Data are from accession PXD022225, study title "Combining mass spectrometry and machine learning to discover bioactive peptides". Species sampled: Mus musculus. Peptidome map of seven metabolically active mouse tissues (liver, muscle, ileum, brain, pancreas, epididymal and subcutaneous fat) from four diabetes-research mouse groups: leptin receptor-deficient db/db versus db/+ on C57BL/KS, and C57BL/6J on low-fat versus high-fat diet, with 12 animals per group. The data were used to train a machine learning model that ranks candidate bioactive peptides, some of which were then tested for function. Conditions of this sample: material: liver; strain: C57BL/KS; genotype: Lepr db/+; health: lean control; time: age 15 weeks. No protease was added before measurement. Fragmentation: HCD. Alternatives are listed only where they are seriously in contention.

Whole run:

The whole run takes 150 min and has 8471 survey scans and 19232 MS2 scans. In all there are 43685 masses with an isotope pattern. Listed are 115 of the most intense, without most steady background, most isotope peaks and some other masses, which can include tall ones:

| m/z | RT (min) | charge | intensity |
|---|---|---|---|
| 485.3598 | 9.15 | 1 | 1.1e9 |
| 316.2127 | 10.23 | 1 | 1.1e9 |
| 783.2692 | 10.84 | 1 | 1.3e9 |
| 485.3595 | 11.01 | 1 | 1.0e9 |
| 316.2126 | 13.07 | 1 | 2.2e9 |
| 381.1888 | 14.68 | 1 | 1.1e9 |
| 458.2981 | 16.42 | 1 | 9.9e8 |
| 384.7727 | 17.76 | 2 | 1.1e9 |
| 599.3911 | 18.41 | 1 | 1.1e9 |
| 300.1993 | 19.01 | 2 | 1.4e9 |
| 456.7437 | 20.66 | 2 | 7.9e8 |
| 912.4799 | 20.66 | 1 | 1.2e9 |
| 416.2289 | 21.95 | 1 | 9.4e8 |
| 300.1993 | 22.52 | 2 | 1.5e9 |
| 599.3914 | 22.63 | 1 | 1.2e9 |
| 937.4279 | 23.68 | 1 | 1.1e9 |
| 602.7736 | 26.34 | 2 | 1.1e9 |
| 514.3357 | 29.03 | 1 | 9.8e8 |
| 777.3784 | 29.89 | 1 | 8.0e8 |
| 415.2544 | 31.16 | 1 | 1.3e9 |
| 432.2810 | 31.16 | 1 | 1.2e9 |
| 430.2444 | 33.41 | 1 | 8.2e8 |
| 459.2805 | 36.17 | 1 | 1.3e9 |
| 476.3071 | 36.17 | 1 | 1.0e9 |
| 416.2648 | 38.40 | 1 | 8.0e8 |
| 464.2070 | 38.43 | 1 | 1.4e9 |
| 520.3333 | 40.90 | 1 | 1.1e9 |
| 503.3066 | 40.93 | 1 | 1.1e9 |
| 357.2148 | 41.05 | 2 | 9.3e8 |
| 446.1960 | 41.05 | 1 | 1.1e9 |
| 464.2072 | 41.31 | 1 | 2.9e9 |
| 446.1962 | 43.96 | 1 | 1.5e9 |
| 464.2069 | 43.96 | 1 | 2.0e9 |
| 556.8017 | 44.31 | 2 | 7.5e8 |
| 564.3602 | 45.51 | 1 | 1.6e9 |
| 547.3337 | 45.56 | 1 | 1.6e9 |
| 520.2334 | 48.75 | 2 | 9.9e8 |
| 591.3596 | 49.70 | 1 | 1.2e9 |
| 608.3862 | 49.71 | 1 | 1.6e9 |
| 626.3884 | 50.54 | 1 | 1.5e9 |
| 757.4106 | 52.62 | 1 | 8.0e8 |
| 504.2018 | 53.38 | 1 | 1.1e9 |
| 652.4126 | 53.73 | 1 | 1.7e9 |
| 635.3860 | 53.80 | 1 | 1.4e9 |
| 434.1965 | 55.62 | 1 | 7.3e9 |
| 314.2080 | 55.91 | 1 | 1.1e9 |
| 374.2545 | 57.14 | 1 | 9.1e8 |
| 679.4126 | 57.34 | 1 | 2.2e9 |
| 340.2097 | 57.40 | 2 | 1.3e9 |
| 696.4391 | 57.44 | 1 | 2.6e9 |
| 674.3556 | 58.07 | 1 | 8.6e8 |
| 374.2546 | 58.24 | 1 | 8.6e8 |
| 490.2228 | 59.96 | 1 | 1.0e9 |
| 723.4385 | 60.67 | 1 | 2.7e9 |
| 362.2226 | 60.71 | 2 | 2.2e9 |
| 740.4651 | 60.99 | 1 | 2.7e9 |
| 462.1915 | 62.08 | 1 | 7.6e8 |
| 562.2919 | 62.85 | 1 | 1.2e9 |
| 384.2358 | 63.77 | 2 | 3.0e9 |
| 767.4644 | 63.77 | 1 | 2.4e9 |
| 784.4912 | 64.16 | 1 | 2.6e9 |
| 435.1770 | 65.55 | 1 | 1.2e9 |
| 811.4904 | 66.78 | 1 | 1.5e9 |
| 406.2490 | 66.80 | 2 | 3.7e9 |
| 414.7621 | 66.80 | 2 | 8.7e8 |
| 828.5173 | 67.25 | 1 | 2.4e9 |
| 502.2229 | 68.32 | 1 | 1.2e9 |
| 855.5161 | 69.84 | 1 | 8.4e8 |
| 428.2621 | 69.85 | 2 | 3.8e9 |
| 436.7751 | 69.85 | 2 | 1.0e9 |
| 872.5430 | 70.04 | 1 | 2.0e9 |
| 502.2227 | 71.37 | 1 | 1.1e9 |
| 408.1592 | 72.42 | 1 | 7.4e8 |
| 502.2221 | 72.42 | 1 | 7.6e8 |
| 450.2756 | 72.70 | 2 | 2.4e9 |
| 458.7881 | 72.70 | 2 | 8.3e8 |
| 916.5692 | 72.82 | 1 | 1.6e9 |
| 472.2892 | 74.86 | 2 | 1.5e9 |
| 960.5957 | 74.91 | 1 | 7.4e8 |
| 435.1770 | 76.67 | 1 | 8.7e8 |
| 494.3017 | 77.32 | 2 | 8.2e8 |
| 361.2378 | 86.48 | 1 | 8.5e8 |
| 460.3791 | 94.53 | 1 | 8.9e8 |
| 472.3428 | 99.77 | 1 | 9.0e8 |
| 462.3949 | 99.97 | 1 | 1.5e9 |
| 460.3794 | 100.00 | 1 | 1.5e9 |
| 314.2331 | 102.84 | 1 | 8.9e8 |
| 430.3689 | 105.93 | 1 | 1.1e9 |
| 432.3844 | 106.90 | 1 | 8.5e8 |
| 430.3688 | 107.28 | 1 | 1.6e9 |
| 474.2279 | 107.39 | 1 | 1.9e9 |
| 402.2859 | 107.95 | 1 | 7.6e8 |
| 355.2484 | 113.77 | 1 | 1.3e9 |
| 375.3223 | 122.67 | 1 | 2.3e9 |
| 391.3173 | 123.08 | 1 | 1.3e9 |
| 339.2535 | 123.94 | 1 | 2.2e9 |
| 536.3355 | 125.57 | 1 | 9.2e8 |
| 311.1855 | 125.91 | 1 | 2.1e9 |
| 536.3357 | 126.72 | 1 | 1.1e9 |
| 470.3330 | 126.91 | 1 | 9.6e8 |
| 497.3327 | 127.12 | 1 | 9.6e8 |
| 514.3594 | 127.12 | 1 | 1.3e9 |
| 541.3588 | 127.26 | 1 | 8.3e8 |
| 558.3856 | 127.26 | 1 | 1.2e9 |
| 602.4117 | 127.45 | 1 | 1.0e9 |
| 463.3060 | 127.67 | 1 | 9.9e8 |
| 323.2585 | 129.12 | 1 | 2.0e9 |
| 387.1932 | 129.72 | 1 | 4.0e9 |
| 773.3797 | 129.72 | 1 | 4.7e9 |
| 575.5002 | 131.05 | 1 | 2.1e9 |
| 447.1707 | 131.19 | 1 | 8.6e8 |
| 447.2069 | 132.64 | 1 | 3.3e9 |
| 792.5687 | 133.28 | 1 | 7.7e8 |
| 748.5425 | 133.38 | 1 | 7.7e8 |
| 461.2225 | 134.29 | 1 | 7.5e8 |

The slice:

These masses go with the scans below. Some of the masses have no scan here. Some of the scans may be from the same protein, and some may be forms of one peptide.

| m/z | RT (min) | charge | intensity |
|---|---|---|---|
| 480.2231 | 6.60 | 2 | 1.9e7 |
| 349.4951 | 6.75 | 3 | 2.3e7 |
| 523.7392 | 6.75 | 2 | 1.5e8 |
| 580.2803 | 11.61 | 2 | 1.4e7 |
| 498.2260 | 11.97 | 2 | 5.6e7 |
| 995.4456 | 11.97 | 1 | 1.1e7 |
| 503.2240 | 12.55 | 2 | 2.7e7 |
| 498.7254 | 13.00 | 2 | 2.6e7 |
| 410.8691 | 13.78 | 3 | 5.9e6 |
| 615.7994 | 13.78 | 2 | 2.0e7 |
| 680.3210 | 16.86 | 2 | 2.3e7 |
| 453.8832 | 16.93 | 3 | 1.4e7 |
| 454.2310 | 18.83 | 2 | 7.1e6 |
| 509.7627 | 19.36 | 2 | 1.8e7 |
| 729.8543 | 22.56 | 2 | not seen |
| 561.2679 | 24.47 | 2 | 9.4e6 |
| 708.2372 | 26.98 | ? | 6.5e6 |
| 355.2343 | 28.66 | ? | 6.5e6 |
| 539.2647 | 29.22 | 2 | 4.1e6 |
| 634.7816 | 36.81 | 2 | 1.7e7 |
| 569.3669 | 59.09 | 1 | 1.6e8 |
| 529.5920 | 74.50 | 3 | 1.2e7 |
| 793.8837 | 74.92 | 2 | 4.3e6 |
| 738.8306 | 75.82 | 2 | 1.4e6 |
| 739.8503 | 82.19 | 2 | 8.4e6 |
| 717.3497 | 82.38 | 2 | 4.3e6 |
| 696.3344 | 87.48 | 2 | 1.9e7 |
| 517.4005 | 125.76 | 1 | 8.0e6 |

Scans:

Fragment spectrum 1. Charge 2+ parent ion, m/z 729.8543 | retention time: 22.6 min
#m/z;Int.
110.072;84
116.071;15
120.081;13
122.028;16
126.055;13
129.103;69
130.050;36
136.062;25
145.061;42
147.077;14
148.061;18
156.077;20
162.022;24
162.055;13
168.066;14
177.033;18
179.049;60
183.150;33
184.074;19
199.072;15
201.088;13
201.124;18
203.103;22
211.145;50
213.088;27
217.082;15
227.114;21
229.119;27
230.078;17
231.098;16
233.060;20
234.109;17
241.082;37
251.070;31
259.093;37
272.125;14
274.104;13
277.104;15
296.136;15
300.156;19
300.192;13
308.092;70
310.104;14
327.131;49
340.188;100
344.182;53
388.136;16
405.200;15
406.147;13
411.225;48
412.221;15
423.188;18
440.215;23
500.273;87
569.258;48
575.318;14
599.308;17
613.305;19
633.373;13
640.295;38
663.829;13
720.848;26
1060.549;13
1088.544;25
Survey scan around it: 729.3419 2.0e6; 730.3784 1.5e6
Best match: VEAISDRTCIHTN
Confidence: highly likely, 95%
Source protein: Cathepsin B (Ctsb, P10605)
Matched peaks:
- 110.072: imm(H)
- 201.124: a2
- 217.082: y2-NH3
- 229.119: b2
- 234.109: y2
- 300.156: b3
- 500.273: b5
- 613.305: b11^2
- 663.829: b12^2
- 720.848: parent-H2O^2
- 1060.549: a10
- 1088.544: b10

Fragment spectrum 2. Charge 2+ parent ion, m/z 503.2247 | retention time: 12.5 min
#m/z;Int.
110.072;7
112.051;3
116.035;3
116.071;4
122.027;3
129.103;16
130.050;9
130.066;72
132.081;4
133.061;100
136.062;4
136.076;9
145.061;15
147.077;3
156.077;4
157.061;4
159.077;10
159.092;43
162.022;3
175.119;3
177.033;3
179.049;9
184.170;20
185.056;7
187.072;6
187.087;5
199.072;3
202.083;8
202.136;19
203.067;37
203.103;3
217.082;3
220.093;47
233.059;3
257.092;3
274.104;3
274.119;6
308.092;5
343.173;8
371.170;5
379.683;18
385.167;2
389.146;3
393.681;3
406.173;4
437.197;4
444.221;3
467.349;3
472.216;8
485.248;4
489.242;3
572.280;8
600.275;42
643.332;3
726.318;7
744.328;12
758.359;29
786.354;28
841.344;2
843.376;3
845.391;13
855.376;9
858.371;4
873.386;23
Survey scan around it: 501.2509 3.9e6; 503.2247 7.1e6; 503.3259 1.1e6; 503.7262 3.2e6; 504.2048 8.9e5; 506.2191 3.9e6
Best match: DAREQWSN
Confidence: almost certain, 99%
Source protein: Cathepsin B (Ctsb, P10605)
Matched peaks:
- 116.035: y1-NH3
- 133.061: y1
- 159.077: a2
- 159.092: imm(W)
- 187.072: b2
- 202.083: y2-H2O
- 203.067: y2-NH3
- 220.093: y2
- 274.119: internal WS
- 343.173: b3
- 385.167: b6-NH3^2
- 389.146: y3-NH3
- 393.681: b6^2
- 406.173: y3
- 437.197: b7^2
- 444.221: a4
- 472.216: b4
- 485.248: internal AREQ
- 572.280: a5
- 600.275: b5
- 758.359: a6
- 786.354: b6
- 845.391: a7
- 855.376: b7-H2O
- 873.386: b7

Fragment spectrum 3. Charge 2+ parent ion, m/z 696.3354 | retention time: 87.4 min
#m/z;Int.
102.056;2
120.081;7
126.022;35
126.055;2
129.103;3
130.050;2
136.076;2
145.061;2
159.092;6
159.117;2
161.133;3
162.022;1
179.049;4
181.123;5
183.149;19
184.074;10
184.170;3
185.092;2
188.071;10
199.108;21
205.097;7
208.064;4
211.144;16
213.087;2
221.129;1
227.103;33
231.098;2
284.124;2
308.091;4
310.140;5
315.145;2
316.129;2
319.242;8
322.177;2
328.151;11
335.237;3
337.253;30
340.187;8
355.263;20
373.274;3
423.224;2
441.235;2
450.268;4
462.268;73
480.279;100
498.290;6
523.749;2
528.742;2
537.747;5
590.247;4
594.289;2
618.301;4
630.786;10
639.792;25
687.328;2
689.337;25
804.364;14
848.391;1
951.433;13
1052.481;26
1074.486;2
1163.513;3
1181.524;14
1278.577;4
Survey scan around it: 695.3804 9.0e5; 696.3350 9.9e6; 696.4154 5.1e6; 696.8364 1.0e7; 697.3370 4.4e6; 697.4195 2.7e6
Best match: LPETFDAREQW
Confidence: almost certain, 99%
Source protein: Cathepsin B (Ctsb, P10605)
Matched peaks:
- 102.056: imm(E)
- 120.081: imm(F)
- 159.092: imm(W)
- 183.149: a2
- 205.097: y1
- 211.144: b2
- 310.140: internal PET-H2O
- 315.145: y2-H2O
- 316.129: y2-NH3
- 322.177: b3-H2O
- 328.151: internal PET
- 340.187: b3
- 423.224: b4-H2O
- 441.235: b4
- 590.247: internal PETFD
- 594.289: b10^2
- 618.301: y4
- 630.786: y10-H2O^2
- 639.792: y10^2
- 687.328: parent-H2O^2
- 689.337: y5
- 804.364: y6
- 951.433: y7
- 1052.481: y8
- 1163.513: y9-H2O
- 1181.524: y9
- 1278.577: y10

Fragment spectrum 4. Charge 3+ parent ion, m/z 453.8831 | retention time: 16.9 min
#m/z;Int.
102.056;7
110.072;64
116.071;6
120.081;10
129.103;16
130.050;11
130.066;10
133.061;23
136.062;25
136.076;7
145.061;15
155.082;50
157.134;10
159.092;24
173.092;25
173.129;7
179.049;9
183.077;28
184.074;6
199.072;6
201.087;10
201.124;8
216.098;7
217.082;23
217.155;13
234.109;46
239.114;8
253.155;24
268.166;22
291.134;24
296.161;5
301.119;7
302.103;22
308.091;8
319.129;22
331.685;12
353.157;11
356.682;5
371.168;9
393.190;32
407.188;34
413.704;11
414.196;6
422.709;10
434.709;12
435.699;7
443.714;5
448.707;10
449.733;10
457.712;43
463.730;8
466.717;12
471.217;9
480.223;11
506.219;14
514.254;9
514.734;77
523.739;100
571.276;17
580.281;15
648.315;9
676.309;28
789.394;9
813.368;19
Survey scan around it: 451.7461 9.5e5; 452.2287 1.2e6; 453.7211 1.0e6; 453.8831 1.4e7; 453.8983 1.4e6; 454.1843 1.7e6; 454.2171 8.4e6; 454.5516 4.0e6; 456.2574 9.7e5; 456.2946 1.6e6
Best match: EAISDRTCIHTN
Confidence: almost certain, 99%
Source protein: Cathepsin B (Ctsb, P10605)
Matched peaks:
- 102.056: a1
- 110.072: imm(H)
- 133.061: y1
- 173.092: a2
- 173.129: internal IS-CO
- 183.077: b2-H2O
- 201.087: b2
- 201.124: internal IS
- 216.098: y2-H2O
- 217.082: y2-NH3
- 234.109: y2
- 239.114: internal HT
- 296.161: b3-H2O
- 353.157: y3-H2O
- 371.168: y3
- 413.704: y7-H2O^2
- 414.196: y7-NH3^2
- 422.709: y7^2
- 471.217: y8-H2O^2
- 480.223: y8^2
- 514.734: y9-H2O^2
- 523.739: y9^2
- 571.276: y10-H2O^2
- 580.281: y10^2

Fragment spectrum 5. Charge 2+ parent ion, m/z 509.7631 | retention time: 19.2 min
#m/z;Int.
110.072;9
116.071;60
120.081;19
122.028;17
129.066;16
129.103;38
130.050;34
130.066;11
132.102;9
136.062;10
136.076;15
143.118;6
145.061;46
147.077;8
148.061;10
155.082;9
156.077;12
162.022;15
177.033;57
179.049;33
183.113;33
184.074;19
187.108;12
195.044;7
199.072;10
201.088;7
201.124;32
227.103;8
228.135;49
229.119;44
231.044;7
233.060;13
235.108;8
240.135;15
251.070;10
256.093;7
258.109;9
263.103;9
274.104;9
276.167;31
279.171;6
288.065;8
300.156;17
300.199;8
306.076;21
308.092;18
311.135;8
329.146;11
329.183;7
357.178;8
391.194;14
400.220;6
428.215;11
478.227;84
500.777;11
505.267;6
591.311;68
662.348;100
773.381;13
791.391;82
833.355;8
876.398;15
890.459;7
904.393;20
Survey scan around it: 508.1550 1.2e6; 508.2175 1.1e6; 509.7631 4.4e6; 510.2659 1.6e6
Best match: GAVEAISDRT
Confidence: almost certain, 99%
Source protein: Cathepsin B (Ctsb, P10605)
Matched peaks:
- 129.066: b2
- 228.135: b3
- 276.167: y2
- 300.156: internal AVE
- 329.183: a4
- 357.178: b4
- 391.194: y3
- 400.220: a5
- 428.215: b5
- 478.227: y4
- 591.311: y5
- 662.348: y6
- 773.381: y7-H2O
- 791.391: y7
- 890.459: y8

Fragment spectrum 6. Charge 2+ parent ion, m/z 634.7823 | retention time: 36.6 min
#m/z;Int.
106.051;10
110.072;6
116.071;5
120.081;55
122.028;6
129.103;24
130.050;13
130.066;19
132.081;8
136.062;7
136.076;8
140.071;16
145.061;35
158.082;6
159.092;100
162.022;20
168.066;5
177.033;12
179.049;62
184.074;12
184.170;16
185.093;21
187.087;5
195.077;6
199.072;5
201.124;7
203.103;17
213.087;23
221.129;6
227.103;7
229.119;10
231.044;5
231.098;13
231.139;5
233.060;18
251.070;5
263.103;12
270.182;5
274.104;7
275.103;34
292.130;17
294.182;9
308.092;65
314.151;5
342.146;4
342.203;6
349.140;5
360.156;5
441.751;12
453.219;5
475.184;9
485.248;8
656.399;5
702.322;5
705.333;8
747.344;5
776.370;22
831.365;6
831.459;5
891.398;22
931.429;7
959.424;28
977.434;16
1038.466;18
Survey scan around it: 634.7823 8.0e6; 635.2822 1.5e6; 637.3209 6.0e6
Best match: ETFDAREQWS
Confidence: almost certain, 99%
Source protein: Cathepsin B (Ctsb, P10605)
Matched peaks:
- 106.051: y1
- 120.081: imm(F)
- 159.092: imm(W)
- 203.103: a2
- 213.087: b2-H2O
- 231.098: b2
- 292.130: y2
- 360.156: b3-H2O
- 475.184: b4-H2O
- 485.248: internal AREQ
- 702.322: b6-H2O
- 705.333: y5
- 776.370: y6
- 831.365: b7-H2O
- 891.398: y7
- 959.424: b8-H2O
- 977.434: b8
- 1038.466: y8

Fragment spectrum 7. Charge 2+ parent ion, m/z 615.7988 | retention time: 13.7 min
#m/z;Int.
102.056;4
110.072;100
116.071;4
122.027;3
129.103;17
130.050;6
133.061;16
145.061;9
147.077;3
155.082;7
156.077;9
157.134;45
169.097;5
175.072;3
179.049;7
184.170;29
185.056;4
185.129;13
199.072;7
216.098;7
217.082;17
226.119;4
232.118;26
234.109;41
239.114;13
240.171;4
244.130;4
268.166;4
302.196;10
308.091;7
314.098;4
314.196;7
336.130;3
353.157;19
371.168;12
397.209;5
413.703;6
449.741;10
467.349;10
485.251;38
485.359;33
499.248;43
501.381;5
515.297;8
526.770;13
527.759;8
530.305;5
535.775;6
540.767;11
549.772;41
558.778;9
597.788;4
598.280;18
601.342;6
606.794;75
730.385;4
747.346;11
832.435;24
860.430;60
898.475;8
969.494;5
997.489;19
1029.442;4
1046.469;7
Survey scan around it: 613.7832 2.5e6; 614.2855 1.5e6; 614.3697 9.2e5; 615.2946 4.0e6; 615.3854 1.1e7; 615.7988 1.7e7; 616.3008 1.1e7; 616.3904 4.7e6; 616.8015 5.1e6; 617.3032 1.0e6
Against scan 4, the neutral mass is about 129.04 Da lighter. The peaks in common include that scan's y1, y2 and y3.
Best match: AISDRTCIHTN
Confidence: almost certain, 99%
Source protein: Cathepsin B (Ctsb, P10605)
Matched peaks:
- 110.072: imm(H)
- 133.061: y1
- 157.134: a2
- 185.129: b2
- 216.098: y2-H2O
- 217.082: y2-NH3
- 234.109: y2
- 239.114: internal HT
- 353.157: y3-H2O
- 371.168: y3
- 413.703: y7-H2O^2
- 499.248: b9^2
- 540.767: b10-H2O^2
- 549.772: b10^2
- 606.794: parent-H2O^2
- 747.346: b7
- 832.435: a8
- 860.430: b8
- 969.494: a9
- 997.489: b9
- 1029.442: y9-NH3
- 1046.469: y9

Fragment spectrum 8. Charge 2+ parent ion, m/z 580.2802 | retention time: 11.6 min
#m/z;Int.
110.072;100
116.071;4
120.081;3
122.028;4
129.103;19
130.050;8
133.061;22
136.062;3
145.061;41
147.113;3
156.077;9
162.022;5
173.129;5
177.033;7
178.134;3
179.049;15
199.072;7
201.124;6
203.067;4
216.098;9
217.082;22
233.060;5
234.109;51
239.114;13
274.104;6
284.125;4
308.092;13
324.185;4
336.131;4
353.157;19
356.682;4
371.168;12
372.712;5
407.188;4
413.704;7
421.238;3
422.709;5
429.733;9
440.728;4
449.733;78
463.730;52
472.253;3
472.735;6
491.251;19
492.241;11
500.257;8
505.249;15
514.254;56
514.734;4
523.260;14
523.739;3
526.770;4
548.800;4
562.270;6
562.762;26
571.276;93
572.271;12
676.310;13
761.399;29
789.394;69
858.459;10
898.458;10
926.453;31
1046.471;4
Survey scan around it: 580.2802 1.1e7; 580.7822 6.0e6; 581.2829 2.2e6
Relative to scan 7, this peptide measures about 71.04 Da lighter. The peaks in common include scan 7's y1, y2, y3 and y9. Shifted by that mass, divided by the ion's charge: scan 7's b7 to 676.310 (b6 here), b8 to 789.394 (b7 here), b9 to 926.453 (b8 here), b9^2 to 463.730 (b8^2 here), b10^2 to 514.254 (b9^2 here).
Best match: ISDRTCIHTN
Confidence: almost certain, 99%
Source protein: Cathepsin B (Ctsb, P10605)
Matched peaks:
- 110.072: imm(H)
- 133.061: y1
- 173.129: a2
- 201.124: b2
- 203.067: internal SD
- 216.098: y2-H2O
- 217.082: y2-NH3
- 234.109: y2
- 239.114: internal HT
- 353.157: y3-H2O
- 371.168: y3
- 413.704: y7-H2O^2
- 422.709: y7^2
- 463.730: b8^2
- 472.253: b4
- 505.249: b9-H2O^2
- 514.254: b9^2
- 514.734: y9-H2O^2
- 523.739: y9^2
- 571.276: parent-H2O^2
- 676.310: b6
- 761.399: a7
- 789.394: b7
- 898.458: a8
- 926.453: b8
- 1046.471: y9

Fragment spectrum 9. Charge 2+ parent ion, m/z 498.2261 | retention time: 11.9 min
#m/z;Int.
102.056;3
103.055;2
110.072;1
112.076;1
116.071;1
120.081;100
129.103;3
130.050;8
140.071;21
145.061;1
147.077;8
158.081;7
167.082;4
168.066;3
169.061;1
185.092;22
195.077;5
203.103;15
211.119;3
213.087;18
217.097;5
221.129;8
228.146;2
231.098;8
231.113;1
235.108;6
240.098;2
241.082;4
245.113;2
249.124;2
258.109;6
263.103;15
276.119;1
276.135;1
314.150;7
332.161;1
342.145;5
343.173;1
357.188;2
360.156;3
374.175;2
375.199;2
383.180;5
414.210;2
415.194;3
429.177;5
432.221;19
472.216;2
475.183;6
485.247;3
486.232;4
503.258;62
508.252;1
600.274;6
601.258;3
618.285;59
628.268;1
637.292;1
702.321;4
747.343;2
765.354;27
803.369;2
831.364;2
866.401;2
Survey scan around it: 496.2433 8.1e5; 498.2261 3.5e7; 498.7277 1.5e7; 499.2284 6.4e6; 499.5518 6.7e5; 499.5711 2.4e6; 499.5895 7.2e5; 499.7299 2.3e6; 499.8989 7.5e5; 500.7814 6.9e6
Against scan 6, this peptide measures about 273.11 Da lighter. Recurring here: that scan's b2. Moved by the same mass: scan 6's y5 to 432.221 (y3 here), y6 to 503.258 (y4 here), y7 to 618.285 (y5 here), y8 to 765.354 (y6 here).
Best match: ETFDAREQ
Confidence: almost certain, 99%
Source protein: Cathepsin B (Ctsb, P10605)
Matched peaks:
- 102.056: a1
- 120.081: imm(F)
- 130.050: y1-NH3
- 147.077: y1
- 203.103: a2
- 213.087: b2-H2O
- 221.129: internal TF-CO
- 228.146: internal AR
- 231.098: b2
- 231.113: internal TF-H2O
- 235.108: internal FD-CO
- 249.124: internal TF
- 258.109: y2-H2O
- 263.103: internal FD
- 276.119: y2
- 343.173: internal DAR
- 357.188: internal ARE
- 360.156: b3-H2O
- 374.175: y6-H2O^2
- 383.180: y6^2
- 414.210: y3-H2O
- 415.194: y3-NH3
- 432.221: y3
- 472.216: internal DARE
- 475.183: b4-H2O
- 485.247: y4-H2O
- 486.232: y4-NH3
- 503.258: y4
- 600.274: y5-H2O
- 601.258: y5-NH3
- 618.285: y5
- 702.321: b6-H2O
- 747.343: y6-H2O
- 765.354: y6
- 831.364: b7-H2O
- 866.401: y7

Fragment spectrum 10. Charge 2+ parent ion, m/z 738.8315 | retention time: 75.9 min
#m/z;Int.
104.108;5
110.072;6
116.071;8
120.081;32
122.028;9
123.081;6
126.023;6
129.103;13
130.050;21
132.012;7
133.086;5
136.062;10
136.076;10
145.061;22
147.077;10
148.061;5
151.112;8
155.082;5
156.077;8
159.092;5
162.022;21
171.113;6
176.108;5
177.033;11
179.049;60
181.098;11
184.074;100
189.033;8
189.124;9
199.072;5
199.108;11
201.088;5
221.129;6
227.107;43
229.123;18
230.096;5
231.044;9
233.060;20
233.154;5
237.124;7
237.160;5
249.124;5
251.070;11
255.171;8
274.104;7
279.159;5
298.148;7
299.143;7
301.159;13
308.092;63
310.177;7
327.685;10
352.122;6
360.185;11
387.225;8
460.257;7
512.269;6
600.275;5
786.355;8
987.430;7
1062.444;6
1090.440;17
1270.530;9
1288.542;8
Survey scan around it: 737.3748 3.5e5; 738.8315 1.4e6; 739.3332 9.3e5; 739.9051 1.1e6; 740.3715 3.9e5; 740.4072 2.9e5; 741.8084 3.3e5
Best match: DAREQWSNCPTIG
Confidence: highly likely, 90%
Source protein: Cathepsin B (Ctsb, P10605)
Matched peaks:
- 159.092: imm(W)
- 171.113: y2-H2O
- 189.124: y2
- 387.225: y4
- 600.275: b5
- 786.355: b6
- 987.430: b8
- 1062.444: a9
- 1090.440: b9
- 1270.530: b11-H2O
- 1288.542: b11

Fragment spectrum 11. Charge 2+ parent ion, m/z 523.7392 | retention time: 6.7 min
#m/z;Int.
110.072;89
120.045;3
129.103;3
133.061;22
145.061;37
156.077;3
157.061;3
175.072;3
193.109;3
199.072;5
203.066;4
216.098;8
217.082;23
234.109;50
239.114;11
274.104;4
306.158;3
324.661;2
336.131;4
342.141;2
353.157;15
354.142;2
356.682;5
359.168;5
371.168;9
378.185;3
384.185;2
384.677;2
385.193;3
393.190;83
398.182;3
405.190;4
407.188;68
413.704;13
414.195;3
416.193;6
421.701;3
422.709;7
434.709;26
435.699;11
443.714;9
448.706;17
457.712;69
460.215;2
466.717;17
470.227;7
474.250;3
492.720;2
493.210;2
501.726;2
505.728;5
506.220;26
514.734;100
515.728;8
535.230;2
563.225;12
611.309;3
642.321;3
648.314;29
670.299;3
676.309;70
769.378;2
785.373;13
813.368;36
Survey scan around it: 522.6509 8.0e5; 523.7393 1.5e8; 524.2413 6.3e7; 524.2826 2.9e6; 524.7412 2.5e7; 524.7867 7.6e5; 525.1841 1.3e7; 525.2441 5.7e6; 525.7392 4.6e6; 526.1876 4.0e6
Against scan 8, this peptide measures about 113.08 Da lighter. The peaks in common include that scan's y1, y2, y3 and y7^2. Moved by the same mass, divided by the ion's charge: scan 8's b4 to 359.168 (b3 here), b6 to 563.225 (b5 here), b7 to 676.309 (b6 here), b8 to 813.368 (b7 here), b8^2 to 407.188 (b7^2 here).
Best match: SDRTCIHTN
Confidence: almost certain, 99%
Source protein: Cathepsin B (Ctsb, P10605)
Matched peaks:
- 110.072: imm(H)
- 133.061: y1
- 175.072: a2
- 203.066: b2
- 216.098: y2-H2O
- 217.082: y2-NH3
- 234.109: y2
- 239.114: internal HT
- 342.141: b3-NH3
- 353.157: y3-H2O
- 354.142: y3-NH3
- 359.168: b3
- 371.168: y3
- 398.182: b7-H2O^2
- 407.188: b7^2
- 413.704: y7-H2O^2
- 414.195: y7-NH3^2
- 422.709: y7^2
- 448.706: b8-H2O^2
- 457.712: b8^2
- 460.215: b4
- 474.250: internal RTCI
- 514.734: parent-H2O^2
- 535.230: a5
- 563.225: b5
- 648.314: a6
- 670.299: y6-H2O
- 676.309: b6
- 785.373: a7
- 813.368: b7

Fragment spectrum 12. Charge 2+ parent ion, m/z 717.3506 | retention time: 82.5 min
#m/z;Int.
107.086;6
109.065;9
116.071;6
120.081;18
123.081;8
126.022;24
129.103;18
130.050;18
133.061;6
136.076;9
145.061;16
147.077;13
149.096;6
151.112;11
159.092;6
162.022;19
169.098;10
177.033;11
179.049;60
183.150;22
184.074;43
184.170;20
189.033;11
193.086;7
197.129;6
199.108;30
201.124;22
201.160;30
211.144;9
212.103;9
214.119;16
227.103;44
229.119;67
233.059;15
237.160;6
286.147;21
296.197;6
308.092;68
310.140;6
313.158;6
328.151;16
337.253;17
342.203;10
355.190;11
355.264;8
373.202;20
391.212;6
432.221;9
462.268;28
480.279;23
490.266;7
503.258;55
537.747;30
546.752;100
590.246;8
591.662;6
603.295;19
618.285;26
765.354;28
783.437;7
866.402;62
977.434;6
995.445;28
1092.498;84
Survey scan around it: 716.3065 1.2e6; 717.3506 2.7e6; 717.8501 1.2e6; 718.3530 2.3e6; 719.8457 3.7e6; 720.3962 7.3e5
Relative to scan 9, this peptide measures about 438.25 Da heavier. The peaks in common include scan 9's y1, y3, y4, y5, y6 and y7.
Best match: IDLPETFDAREQ
Confidence: almost certain, 99%
Source protein: Cathepsin B (Ctsb, P10605)
Matched peaks:
- 120.081: imm(F)
- 130.050: y1-NH3
- 147.077: y1
- 183.150: internal LP-CO
- 199.108: internal PE-CO
- 201.124: a2
- 211.144: internal LP
- 227.103: internal PE
- 229.119: b2
- 310.140: internal PET-H2O
- 328.151: internal PET
- 342.203: b3
- 432.221: y3
- 503.258: y4
- 537.747: y9-H2O^2
- 546.752: y9^2
- 590.246: internal PETFD
- 603.295: y10^2
- 618.285: y5
- 765.354: y6
- 866.402: y7
- 977.434: y8-H2O
- 995.445: y8
- 1092.498: y9

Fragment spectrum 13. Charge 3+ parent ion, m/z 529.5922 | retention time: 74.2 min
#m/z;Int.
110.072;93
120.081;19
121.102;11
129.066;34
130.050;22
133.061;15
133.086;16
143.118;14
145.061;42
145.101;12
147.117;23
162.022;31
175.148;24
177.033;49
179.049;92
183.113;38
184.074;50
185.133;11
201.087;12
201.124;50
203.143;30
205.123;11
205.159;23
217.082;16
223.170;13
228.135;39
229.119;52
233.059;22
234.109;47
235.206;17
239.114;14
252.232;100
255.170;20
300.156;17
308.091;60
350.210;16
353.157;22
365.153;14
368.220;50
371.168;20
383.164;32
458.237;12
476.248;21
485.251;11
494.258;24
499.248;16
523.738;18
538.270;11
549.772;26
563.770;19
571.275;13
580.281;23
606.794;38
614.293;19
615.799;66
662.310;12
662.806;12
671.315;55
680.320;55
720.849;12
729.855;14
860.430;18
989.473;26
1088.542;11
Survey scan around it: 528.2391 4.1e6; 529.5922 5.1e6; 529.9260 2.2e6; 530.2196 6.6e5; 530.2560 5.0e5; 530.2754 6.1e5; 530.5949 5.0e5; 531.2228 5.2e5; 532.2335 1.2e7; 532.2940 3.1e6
Against scan 4, the neutral mass is about 227.13 Da heavier. The peaks in common include that scan's y1, y2, y3, y9^2 and y10^2.
Best match: GAVEAISDRTCIHTN
Confidence: almost certain, 99%
Source protein: Cathepsin B (Ctsb, P10605)
Matched peaks:
- 110.072: imm(H)
- 129.066: b2
- 133.061: y1
- 217.082: y2-NH3
- 228.135: b3
- 234.109: y2
- 300.156: internal AVE
- 353.157: y3-H2O
- 371.168: y3
- 523.738: y9^2
- 571.275: y10-H2O^2
- 580.281: y10^2
- 606.794: y11-H2O^2
- 615.799: y11^2
- 671.315: y12-H2O^2
- 680.320: y12^2
- 720.849: y13-H2O^2
- 729.855: y13^2

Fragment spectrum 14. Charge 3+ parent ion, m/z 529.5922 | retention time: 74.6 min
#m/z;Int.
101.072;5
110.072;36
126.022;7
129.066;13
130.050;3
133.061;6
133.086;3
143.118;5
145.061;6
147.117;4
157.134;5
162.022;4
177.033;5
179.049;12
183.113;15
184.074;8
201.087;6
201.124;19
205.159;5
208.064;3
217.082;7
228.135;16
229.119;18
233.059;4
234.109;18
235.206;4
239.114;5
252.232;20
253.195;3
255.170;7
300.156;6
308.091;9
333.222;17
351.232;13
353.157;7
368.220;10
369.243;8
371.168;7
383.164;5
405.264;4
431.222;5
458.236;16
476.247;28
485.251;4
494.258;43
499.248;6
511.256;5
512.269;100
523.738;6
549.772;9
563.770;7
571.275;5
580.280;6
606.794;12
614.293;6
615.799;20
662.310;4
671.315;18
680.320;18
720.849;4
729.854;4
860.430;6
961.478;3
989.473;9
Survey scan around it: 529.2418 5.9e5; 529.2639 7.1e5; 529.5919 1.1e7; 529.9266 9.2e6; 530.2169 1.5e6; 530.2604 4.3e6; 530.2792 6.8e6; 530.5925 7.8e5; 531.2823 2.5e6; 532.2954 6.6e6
The same precursor as scan 13 and at about the same time. Shared peaks include that scan's y1, y2, y3, y9^2, y10^2, y11^2, y12^2 and y13^2.
Best match: GAVEAISDRTCIHTN
Confidence: almost certain, 99%
Source protein: Cathepsin B (Ctsb, P10605)
Matched peaks:
- 101.072: a2
- 110.072: imm(H)
- 129.066: b2
- 133.061: y1
- 217.082: y2-NH3
- 228.135: b3
- 234.109: y2
- 300.156: internal AVE
- 353.157: y3-H2O
- 371.168: y3
- 523.738: y9^2
- 571.275: y10-H2O^2
- 580.280: y10^2
- 606.794: y11-H2O^2
- 615.799: y11^2
- 671.315: y12-H2O^2
- 680.320: y12^2
- 720.849: y13-H2O^2
- 729.854: y13^2

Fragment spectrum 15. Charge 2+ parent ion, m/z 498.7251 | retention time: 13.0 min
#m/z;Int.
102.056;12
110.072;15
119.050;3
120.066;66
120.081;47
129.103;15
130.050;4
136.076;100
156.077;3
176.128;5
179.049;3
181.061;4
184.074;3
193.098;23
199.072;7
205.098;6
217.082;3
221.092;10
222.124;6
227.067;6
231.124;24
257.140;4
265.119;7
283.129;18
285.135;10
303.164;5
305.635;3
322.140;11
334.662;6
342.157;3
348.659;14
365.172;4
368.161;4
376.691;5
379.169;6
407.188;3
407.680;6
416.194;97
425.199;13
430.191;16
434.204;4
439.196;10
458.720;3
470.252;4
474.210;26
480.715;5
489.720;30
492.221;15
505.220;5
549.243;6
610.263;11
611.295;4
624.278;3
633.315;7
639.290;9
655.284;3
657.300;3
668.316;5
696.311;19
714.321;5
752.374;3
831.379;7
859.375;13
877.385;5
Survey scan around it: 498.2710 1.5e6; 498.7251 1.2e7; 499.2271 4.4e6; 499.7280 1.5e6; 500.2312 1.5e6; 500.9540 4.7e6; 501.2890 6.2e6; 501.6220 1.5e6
Best match: EDKHFGYT
Confidence: almost certain, 99%
Source protein: Cathepsin B (Ctsb, P10605)
Matched peaks:
- 102.056: a1
- 110.072: imm(H)
- 120.066: y1
- 120.081: imm(F)
- 136.076: imm(Y)
- 193.098: internal GY-CO
- 205.098: internal FG
- 217.082: a2
- 221.092: internal GY
- 227.067: b2-H2O
- 257.140: internal HF-CO
- 265.119: y2-H2O
- 283.129: y2
- 285.135: internal HF
- 322.140: y3-H2O
- 342.157: internal HFG
- 348.659: b6-H2O^2
- 368.161: internal FGY
- 376.691: y6^2
- 425.199: y7-H2O^2
- 430.191: b7-H2O^2
- 434.204: y7^2
- 439.196: b7^2
- 470.252: internal KHFG
- 489.720: parent-H2O^2
- 492.221: b4-H2O
- 505.220: internal HFGY
- 624.278: y5
- 639.290: b5-H2O
- 657.300: b5
- 696.311: b6-H2O
- 714.321: b6
- 752.374: y6
- 859.375: b7-H2O
- 877.385: b7

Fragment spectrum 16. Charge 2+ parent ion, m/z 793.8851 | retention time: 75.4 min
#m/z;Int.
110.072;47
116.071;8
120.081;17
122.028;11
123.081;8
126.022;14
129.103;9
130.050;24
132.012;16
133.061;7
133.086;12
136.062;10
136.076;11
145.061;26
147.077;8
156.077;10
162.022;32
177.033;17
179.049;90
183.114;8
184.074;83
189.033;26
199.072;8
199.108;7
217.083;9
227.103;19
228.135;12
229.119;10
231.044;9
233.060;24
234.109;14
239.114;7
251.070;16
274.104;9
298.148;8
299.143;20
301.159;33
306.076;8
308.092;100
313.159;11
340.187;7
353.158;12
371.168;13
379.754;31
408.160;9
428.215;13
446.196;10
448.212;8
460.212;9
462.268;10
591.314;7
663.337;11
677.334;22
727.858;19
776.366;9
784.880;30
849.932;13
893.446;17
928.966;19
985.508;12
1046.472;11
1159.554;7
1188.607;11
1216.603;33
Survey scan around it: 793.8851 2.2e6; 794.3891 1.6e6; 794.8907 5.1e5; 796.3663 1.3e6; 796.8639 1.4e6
Same neutral mass as scan 13, in a different charge state. Shared peaks include scan 13's b3, y1, y2 and y3.
Best match: GAVEAISDRTCIHTN
Confidence: highly likely, 90%
Source protein: Cathepsin B (Ctsb, P10605)
Matched peaks:
- 110.072: imm(H)
- 133.061: y1
- 217.083: y2-NH3
- 228.135: b3
- 234.109: y2
- 353.158: y3-H2O
- 371.168: y3
- 428.215: b5
- 677.334: b13^2
- 727.858: b14^2
- 784.880: parent-H2O^2
- 1046.472: y9
- 1159.554: y10
- 1188.607: a12
- 1216.603: b12

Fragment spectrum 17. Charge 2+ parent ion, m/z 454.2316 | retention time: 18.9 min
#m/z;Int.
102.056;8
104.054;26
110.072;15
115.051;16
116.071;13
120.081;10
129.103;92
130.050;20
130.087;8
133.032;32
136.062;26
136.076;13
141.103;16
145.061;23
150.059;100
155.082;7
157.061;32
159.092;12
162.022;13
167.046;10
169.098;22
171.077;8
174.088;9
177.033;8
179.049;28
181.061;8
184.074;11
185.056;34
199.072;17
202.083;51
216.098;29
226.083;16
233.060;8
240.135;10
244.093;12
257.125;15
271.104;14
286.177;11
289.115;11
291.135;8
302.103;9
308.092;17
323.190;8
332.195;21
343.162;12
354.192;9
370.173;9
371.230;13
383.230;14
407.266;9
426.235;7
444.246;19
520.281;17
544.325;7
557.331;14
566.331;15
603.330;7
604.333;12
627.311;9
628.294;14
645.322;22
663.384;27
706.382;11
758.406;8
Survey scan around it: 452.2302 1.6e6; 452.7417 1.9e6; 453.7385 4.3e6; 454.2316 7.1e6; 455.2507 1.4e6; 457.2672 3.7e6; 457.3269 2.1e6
Best match: SNSVKEIM
Confidence: highly likely, 85%
Next best: other - less likely, 15%
Source protein: Cathepsin B (Ctsb, P10605)
Matched peaks:
- 102.056: imm(E)
- 104.054: imm(M)
- 150.059: y1
- 174.088: a2
- 184.074: b2-H2O
- 185.056: b2-NH3
- 202.083: b2
- 271.104: b3-H2O
- 289.115: b3
- 370.173: b4-H2O
- 371.230: internal KEI
- 444.246: internal SVKE
- 520.281: y4
- 627.311: b6-H2O
- 628.294: b6-NH3
- 645.322: b6
- 706.382: y6
- 758.406: b7

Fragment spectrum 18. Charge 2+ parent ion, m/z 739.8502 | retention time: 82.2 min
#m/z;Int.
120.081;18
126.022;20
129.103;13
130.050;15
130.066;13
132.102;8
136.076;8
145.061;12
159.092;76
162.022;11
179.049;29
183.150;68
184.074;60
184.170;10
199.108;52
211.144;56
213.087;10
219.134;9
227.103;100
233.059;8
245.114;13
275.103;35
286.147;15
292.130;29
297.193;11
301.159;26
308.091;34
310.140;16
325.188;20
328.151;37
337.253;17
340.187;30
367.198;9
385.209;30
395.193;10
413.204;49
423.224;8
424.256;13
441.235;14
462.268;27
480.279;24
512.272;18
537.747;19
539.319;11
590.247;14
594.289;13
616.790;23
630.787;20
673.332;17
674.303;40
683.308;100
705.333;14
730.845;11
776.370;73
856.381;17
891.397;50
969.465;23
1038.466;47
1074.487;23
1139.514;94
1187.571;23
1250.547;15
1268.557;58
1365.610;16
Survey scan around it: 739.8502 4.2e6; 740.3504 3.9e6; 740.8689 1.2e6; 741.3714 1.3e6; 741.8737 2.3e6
Relative to scan 3, the neutral mass is about 87.03 Da heavier. The peaks in common include scan 3's b2, b3, b4 and b10^2. Moved by the same mass: scan 3's y1 to 292.130 (y2 here), y4 to 705.333 (y5 here), y5 to 776.370 (y6 here), y6 to 891.397 (y7 here), y7 to 1038.466 (y8 here).
Best match: LPETFDAREQWS
Confidence: almost certain, 99%
Source protein: Cathepsin B (Ctsb, P10605)
Matched peaks:
- 120.081: imm(F)
- 159.092: imm(W)
- 183.150: a2
- 199.108: internal PE-CO
- 211.144: b2
- 227.103: internal PE
- 292.130: y2
- 310.140: internal PET-H2O
- 328.151: internal PET
- 340.187: b3
- 423.224: b4-H2O
- 441.235: b4
- 590.247: internal PETFD
- 594.289: b10^2
- 674.303: y11-H2O^2
- 683.308: y11^2
- 705.333: y5
- 730.845: parent-H2O^2
- 776.370: y6
- 891.397: y7
- 1038.466: y8
- 1139.514: y9
- 1187.571: b10
- 1250.547: y10-H2O
- 1268.557: y10
- 1365.610: y11

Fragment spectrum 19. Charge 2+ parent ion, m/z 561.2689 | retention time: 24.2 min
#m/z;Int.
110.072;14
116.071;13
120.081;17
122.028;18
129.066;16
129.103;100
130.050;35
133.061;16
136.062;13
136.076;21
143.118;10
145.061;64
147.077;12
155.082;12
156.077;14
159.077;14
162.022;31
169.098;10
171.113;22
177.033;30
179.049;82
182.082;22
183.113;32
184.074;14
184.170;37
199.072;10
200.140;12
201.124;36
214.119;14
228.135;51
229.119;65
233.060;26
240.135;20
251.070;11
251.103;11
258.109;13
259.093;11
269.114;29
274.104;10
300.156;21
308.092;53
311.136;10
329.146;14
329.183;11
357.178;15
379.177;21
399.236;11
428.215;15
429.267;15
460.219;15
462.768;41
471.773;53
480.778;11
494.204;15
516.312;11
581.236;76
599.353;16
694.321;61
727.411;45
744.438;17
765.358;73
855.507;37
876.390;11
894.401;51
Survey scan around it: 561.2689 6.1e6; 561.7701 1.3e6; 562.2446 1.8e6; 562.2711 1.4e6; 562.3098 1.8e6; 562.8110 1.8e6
Relative to scan 5, this peptide measures about 103.01 Da heavier. Recurring here: scan 5's b2, b3, b4 and b5. Shifted by that mass: scan 5's y2 to 379.177 (y3 here), y3 to 494.204 (y4 here), y4 to 581.236 (y5 here), y5 to 694.321 (y6 here), y6 to 765.358 (y7 here).
Best match: GAVEAISDRTC
Confidence: almost certain, 99%
Source protein: Cathepsin B (Ctsb, P10605)
Matched peaks:
- 122.028: y1
- 129.066: b2
- 200.140: a3
- 228.135: b3
- 300.156: internal AVE
- 329.183: a4
- 357.178: b4
- 379.177: y3
- 428.215: b5
- 460.219: internal SDRT
- 494.204: y4
- 581.236: y5
- 694.321: y6
- 765.358: y7
- 876.390: y8-H2O
- 894.401: y8

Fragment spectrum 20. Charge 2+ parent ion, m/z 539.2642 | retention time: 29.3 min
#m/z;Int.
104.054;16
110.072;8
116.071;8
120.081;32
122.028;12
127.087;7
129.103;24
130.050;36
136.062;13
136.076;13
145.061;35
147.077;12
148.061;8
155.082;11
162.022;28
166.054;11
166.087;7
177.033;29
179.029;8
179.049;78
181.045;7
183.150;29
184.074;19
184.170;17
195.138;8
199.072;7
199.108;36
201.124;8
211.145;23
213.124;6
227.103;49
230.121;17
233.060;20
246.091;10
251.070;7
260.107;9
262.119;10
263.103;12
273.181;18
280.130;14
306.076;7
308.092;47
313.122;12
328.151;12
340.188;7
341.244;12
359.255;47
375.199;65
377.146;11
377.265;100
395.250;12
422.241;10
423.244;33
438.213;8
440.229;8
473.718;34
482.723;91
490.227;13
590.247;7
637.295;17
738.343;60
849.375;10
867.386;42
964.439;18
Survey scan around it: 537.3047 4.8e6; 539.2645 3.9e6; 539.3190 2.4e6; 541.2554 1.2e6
Against scan 3, the neutral mass is about 314.14 Da lighter. The peaks in common include that scan's b2 and b3. Shifted by that mass: that scan's y5 to 375.199 (y3 here), y6 to 490.227 (y4 here), y7 to 637.295 (y5 here), y8 to 738.343 (y6 here), y9 to 867.386 (y7 here).
Best match: LPETFDARE
Confidence: almost certain, 99%
Source protein: Cathepsin B (Ctsb, P10605)
Matched peaks:
- 120.081: imm(F)
- 130.050: y1-H2O
- 148.061: y1
- 183.150: a2
- 211.145: b2
- 328.151: internal PET
- 340.188: b3
- 375.199: y3
- 473.718: y8-H2O^2
- 482.723: y8^2
- 490.227: y4
- 590.247: internal PETFD
- 637.295: y5
- 738.343: y6
- 849.375: y7-H2O
- 867.386: y7
- 964.439: y8

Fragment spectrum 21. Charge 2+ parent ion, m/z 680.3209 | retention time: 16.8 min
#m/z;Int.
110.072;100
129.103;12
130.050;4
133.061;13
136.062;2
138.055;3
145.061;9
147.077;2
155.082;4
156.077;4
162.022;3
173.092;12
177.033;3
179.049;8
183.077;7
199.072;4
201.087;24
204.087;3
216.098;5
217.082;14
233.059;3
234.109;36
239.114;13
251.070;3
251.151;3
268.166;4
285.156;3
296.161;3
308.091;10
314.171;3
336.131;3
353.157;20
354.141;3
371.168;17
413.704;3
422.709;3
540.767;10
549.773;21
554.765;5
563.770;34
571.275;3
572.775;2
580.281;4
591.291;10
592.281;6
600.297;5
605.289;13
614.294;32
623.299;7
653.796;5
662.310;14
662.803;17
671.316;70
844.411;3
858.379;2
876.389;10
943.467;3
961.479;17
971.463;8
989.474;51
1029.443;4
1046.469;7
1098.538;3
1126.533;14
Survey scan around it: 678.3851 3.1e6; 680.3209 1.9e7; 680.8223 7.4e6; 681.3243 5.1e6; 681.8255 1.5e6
Same neutral mass as scan 4, at another charge and at about the same time. Shared peaks include scan 4's b2, y1, y2, y3, y7^2 and y10^2.
Best match: EAISDRTCIHTN
Confidence: almost certain, 99%
Source protein: Cathepsin B (Ctsb, P10605)
Matched peaks:
- 110.072: imm(H)
- 133.061: y1
- 173.092: a2
- 183.077: b2-H2O
- 201.087: b2
- 216.098: y2-H2O
- 217.082: y2-NH3
- 234.109: y2
- 239.114: internal HT
- 251.151: internal IH
- 296.161: b3-H2O
- 314.171: b3
- 353.157: y3-H2O
- 354.141: y3-NH3
- 371.168: y3
- 413.704: y7-H2O^2
- 422.709: y7^2
- 554.765: b10-H2O^2
- 563.770: b10^2
- 571.275: y10-H2O^2
- 580.281: y10^2
- 605.289: b11-H2O^2
- 614.294: b11^2
- 671.316: parent-H2O^2
- 844.411: y7
- 858.379: b8-H2O
- 876.389: b8
- 961.479: a9
- 971.463: b9-H2O
- 989.474: b9
- 1029.443: y9-NH3
- 1046.469: y9
- 1098.538: a10
- 1126.533: b10

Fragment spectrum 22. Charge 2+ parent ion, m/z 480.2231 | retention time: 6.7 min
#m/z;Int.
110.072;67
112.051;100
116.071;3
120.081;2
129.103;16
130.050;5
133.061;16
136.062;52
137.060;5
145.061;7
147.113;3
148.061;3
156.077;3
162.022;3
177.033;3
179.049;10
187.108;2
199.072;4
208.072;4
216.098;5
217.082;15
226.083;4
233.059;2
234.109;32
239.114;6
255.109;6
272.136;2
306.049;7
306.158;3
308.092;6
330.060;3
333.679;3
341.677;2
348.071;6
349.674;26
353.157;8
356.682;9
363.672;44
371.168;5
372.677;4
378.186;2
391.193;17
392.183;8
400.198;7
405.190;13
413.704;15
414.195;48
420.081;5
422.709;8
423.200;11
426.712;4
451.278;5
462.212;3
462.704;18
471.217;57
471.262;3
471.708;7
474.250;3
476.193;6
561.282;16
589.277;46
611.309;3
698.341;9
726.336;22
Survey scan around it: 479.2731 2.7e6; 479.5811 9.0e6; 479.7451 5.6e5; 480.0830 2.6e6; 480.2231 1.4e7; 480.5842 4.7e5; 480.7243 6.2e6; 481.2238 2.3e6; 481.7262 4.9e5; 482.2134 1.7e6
Compared with scan 11, this peptide measures about 87.03 Da lighter. The peaks in common include scan 11's y1, y2, y3 and y7^2. Moved by the same mass, divided by the ion's charge: scan 11's b3 to 272.136 (b2 here), b5 to 476.193 (b4 here), b6 to 589.277 (b5 here), b7 to 726.336 (b6 here), b7^2 to 363.672 (b6^2 here).
Best match: DRTCIHTN
Confidence: highly likely, 95%
Source protein: Cathepsin B (Ctsb, P10605)
Matched peaks:
- 110.072: imm(H)
- 133.061: y1
- 216.098: y2-H2O
- 217.082: y2-NH3
- 234.109: y2
- 239.114: internal HT
- 255.109: b2-NH3
- 272.136: b2
- 353.157: y3-H2O
- 363.672: b6^2
- 371.168: y3
- 405.190: b7-H2O^2
- 413.704: y7-H2O^2
- 414.195: b7^2
- 422.709: y7^2
- 471.217: parent-H2O^2
- 471.708: parent-NH3^2
- 474.250: internal RTCI
- 476.193: b4
- 561.282: a5
- 589.277: b5
- 698.341: a6
- 726.336: b6

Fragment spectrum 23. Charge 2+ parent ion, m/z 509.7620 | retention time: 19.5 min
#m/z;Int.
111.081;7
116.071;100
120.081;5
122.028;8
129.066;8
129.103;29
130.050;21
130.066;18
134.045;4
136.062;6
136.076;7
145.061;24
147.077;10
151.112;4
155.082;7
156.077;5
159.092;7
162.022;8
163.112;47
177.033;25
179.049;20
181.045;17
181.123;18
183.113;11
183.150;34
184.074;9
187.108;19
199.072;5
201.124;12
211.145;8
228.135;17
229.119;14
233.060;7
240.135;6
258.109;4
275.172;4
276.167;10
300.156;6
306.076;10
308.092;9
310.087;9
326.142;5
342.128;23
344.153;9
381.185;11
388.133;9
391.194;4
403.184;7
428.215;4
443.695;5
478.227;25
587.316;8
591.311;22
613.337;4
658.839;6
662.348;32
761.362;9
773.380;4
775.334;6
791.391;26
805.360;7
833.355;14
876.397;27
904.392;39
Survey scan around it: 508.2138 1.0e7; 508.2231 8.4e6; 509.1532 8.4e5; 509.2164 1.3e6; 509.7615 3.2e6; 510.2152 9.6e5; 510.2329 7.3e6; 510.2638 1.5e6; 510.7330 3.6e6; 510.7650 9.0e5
Same precursor as scan 5 and at about the same time. The peaks in common include that scan's b3, b5, y2, y3, y4, y5, y6 and y7.
Best match: GAVEAISDRT
Confidence: almost certain, 99%
Source protein: Cathepsin B (Ctsb, P10605)
Matched peaks:
- 129.066: b2
- 228.135: b3
- 276.167: y2
- 391.194: y3
- 428.215: b5
- 478.227: y4
- 591.311: y5
- 662.348: y6
- 773.380: y7-H2O
- 791.391: y7

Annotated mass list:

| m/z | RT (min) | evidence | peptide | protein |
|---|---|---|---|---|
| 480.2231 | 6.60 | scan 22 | DRTCIHTN | Ctsb |
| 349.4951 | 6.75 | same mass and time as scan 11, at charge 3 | SDRTCIHTN | Ctsb |
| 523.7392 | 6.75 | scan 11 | SDRTCIHTN | Ctsb |
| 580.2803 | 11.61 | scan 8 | ISDRTCIHTN | Ctsb |
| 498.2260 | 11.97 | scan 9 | ETFDAREQ | Ctsb |
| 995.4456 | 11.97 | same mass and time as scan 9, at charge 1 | ETFDAREQ | Ctsb |
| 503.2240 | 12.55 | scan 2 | DAREQWSN | Ctsb |
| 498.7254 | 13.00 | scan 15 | EDKHFGYT | Ctsb |
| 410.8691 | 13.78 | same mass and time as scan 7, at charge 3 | AISDRTCIHTN | Ctsb |
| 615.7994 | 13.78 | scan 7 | AISDRTCIHTN | Ctsb |
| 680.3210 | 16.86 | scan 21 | EAISDRTCIHTN | Ctsb |
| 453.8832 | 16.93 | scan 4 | EAISDRTCIHTN | Ctsb |
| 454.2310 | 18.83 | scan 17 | SNSVKEIM | Ctsb |
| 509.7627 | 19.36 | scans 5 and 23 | GAVEAISDRT | Ctsb |
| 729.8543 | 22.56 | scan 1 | VEAISDRTCIHTN | Ctsb |
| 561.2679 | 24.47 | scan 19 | GAVEAISDRTC | Ctsb |
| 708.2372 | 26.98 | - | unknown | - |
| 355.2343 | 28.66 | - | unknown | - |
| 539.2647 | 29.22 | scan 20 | LPETFDARE | Ctsb |
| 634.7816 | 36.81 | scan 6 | ETFDAREQWS | Ctsb |
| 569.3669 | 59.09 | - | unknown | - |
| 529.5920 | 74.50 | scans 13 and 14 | GAVEAISDRTCIHTN | Ctsb |
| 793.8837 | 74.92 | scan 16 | GAVEAISDRTCIHTN | Ctsb |
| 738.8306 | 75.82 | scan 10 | DAREQWSNCPTIG | Ctsb |
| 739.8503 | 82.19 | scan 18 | LPETFDAREQWS | Ctsb |
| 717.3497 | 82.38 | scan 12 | IDLPETFDAREQ | Ctsb |
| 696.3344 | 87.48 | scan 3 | LPETFDAREQW | Ctsb |
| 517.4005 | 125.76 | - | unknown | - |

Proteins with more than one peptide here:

- Scans 1, 2, 3, 4, 5, 6, 7, 8, 9, 10, 11, 12, 13, 14, 15, 16, 17, 18, 19, 20, 21, 22 and 23: 19 peptides of Cathepsin B (Ctsb, P10605). These scans cover residues 78-97, 112-126, 221-228 and 233-240 of its 339 residues.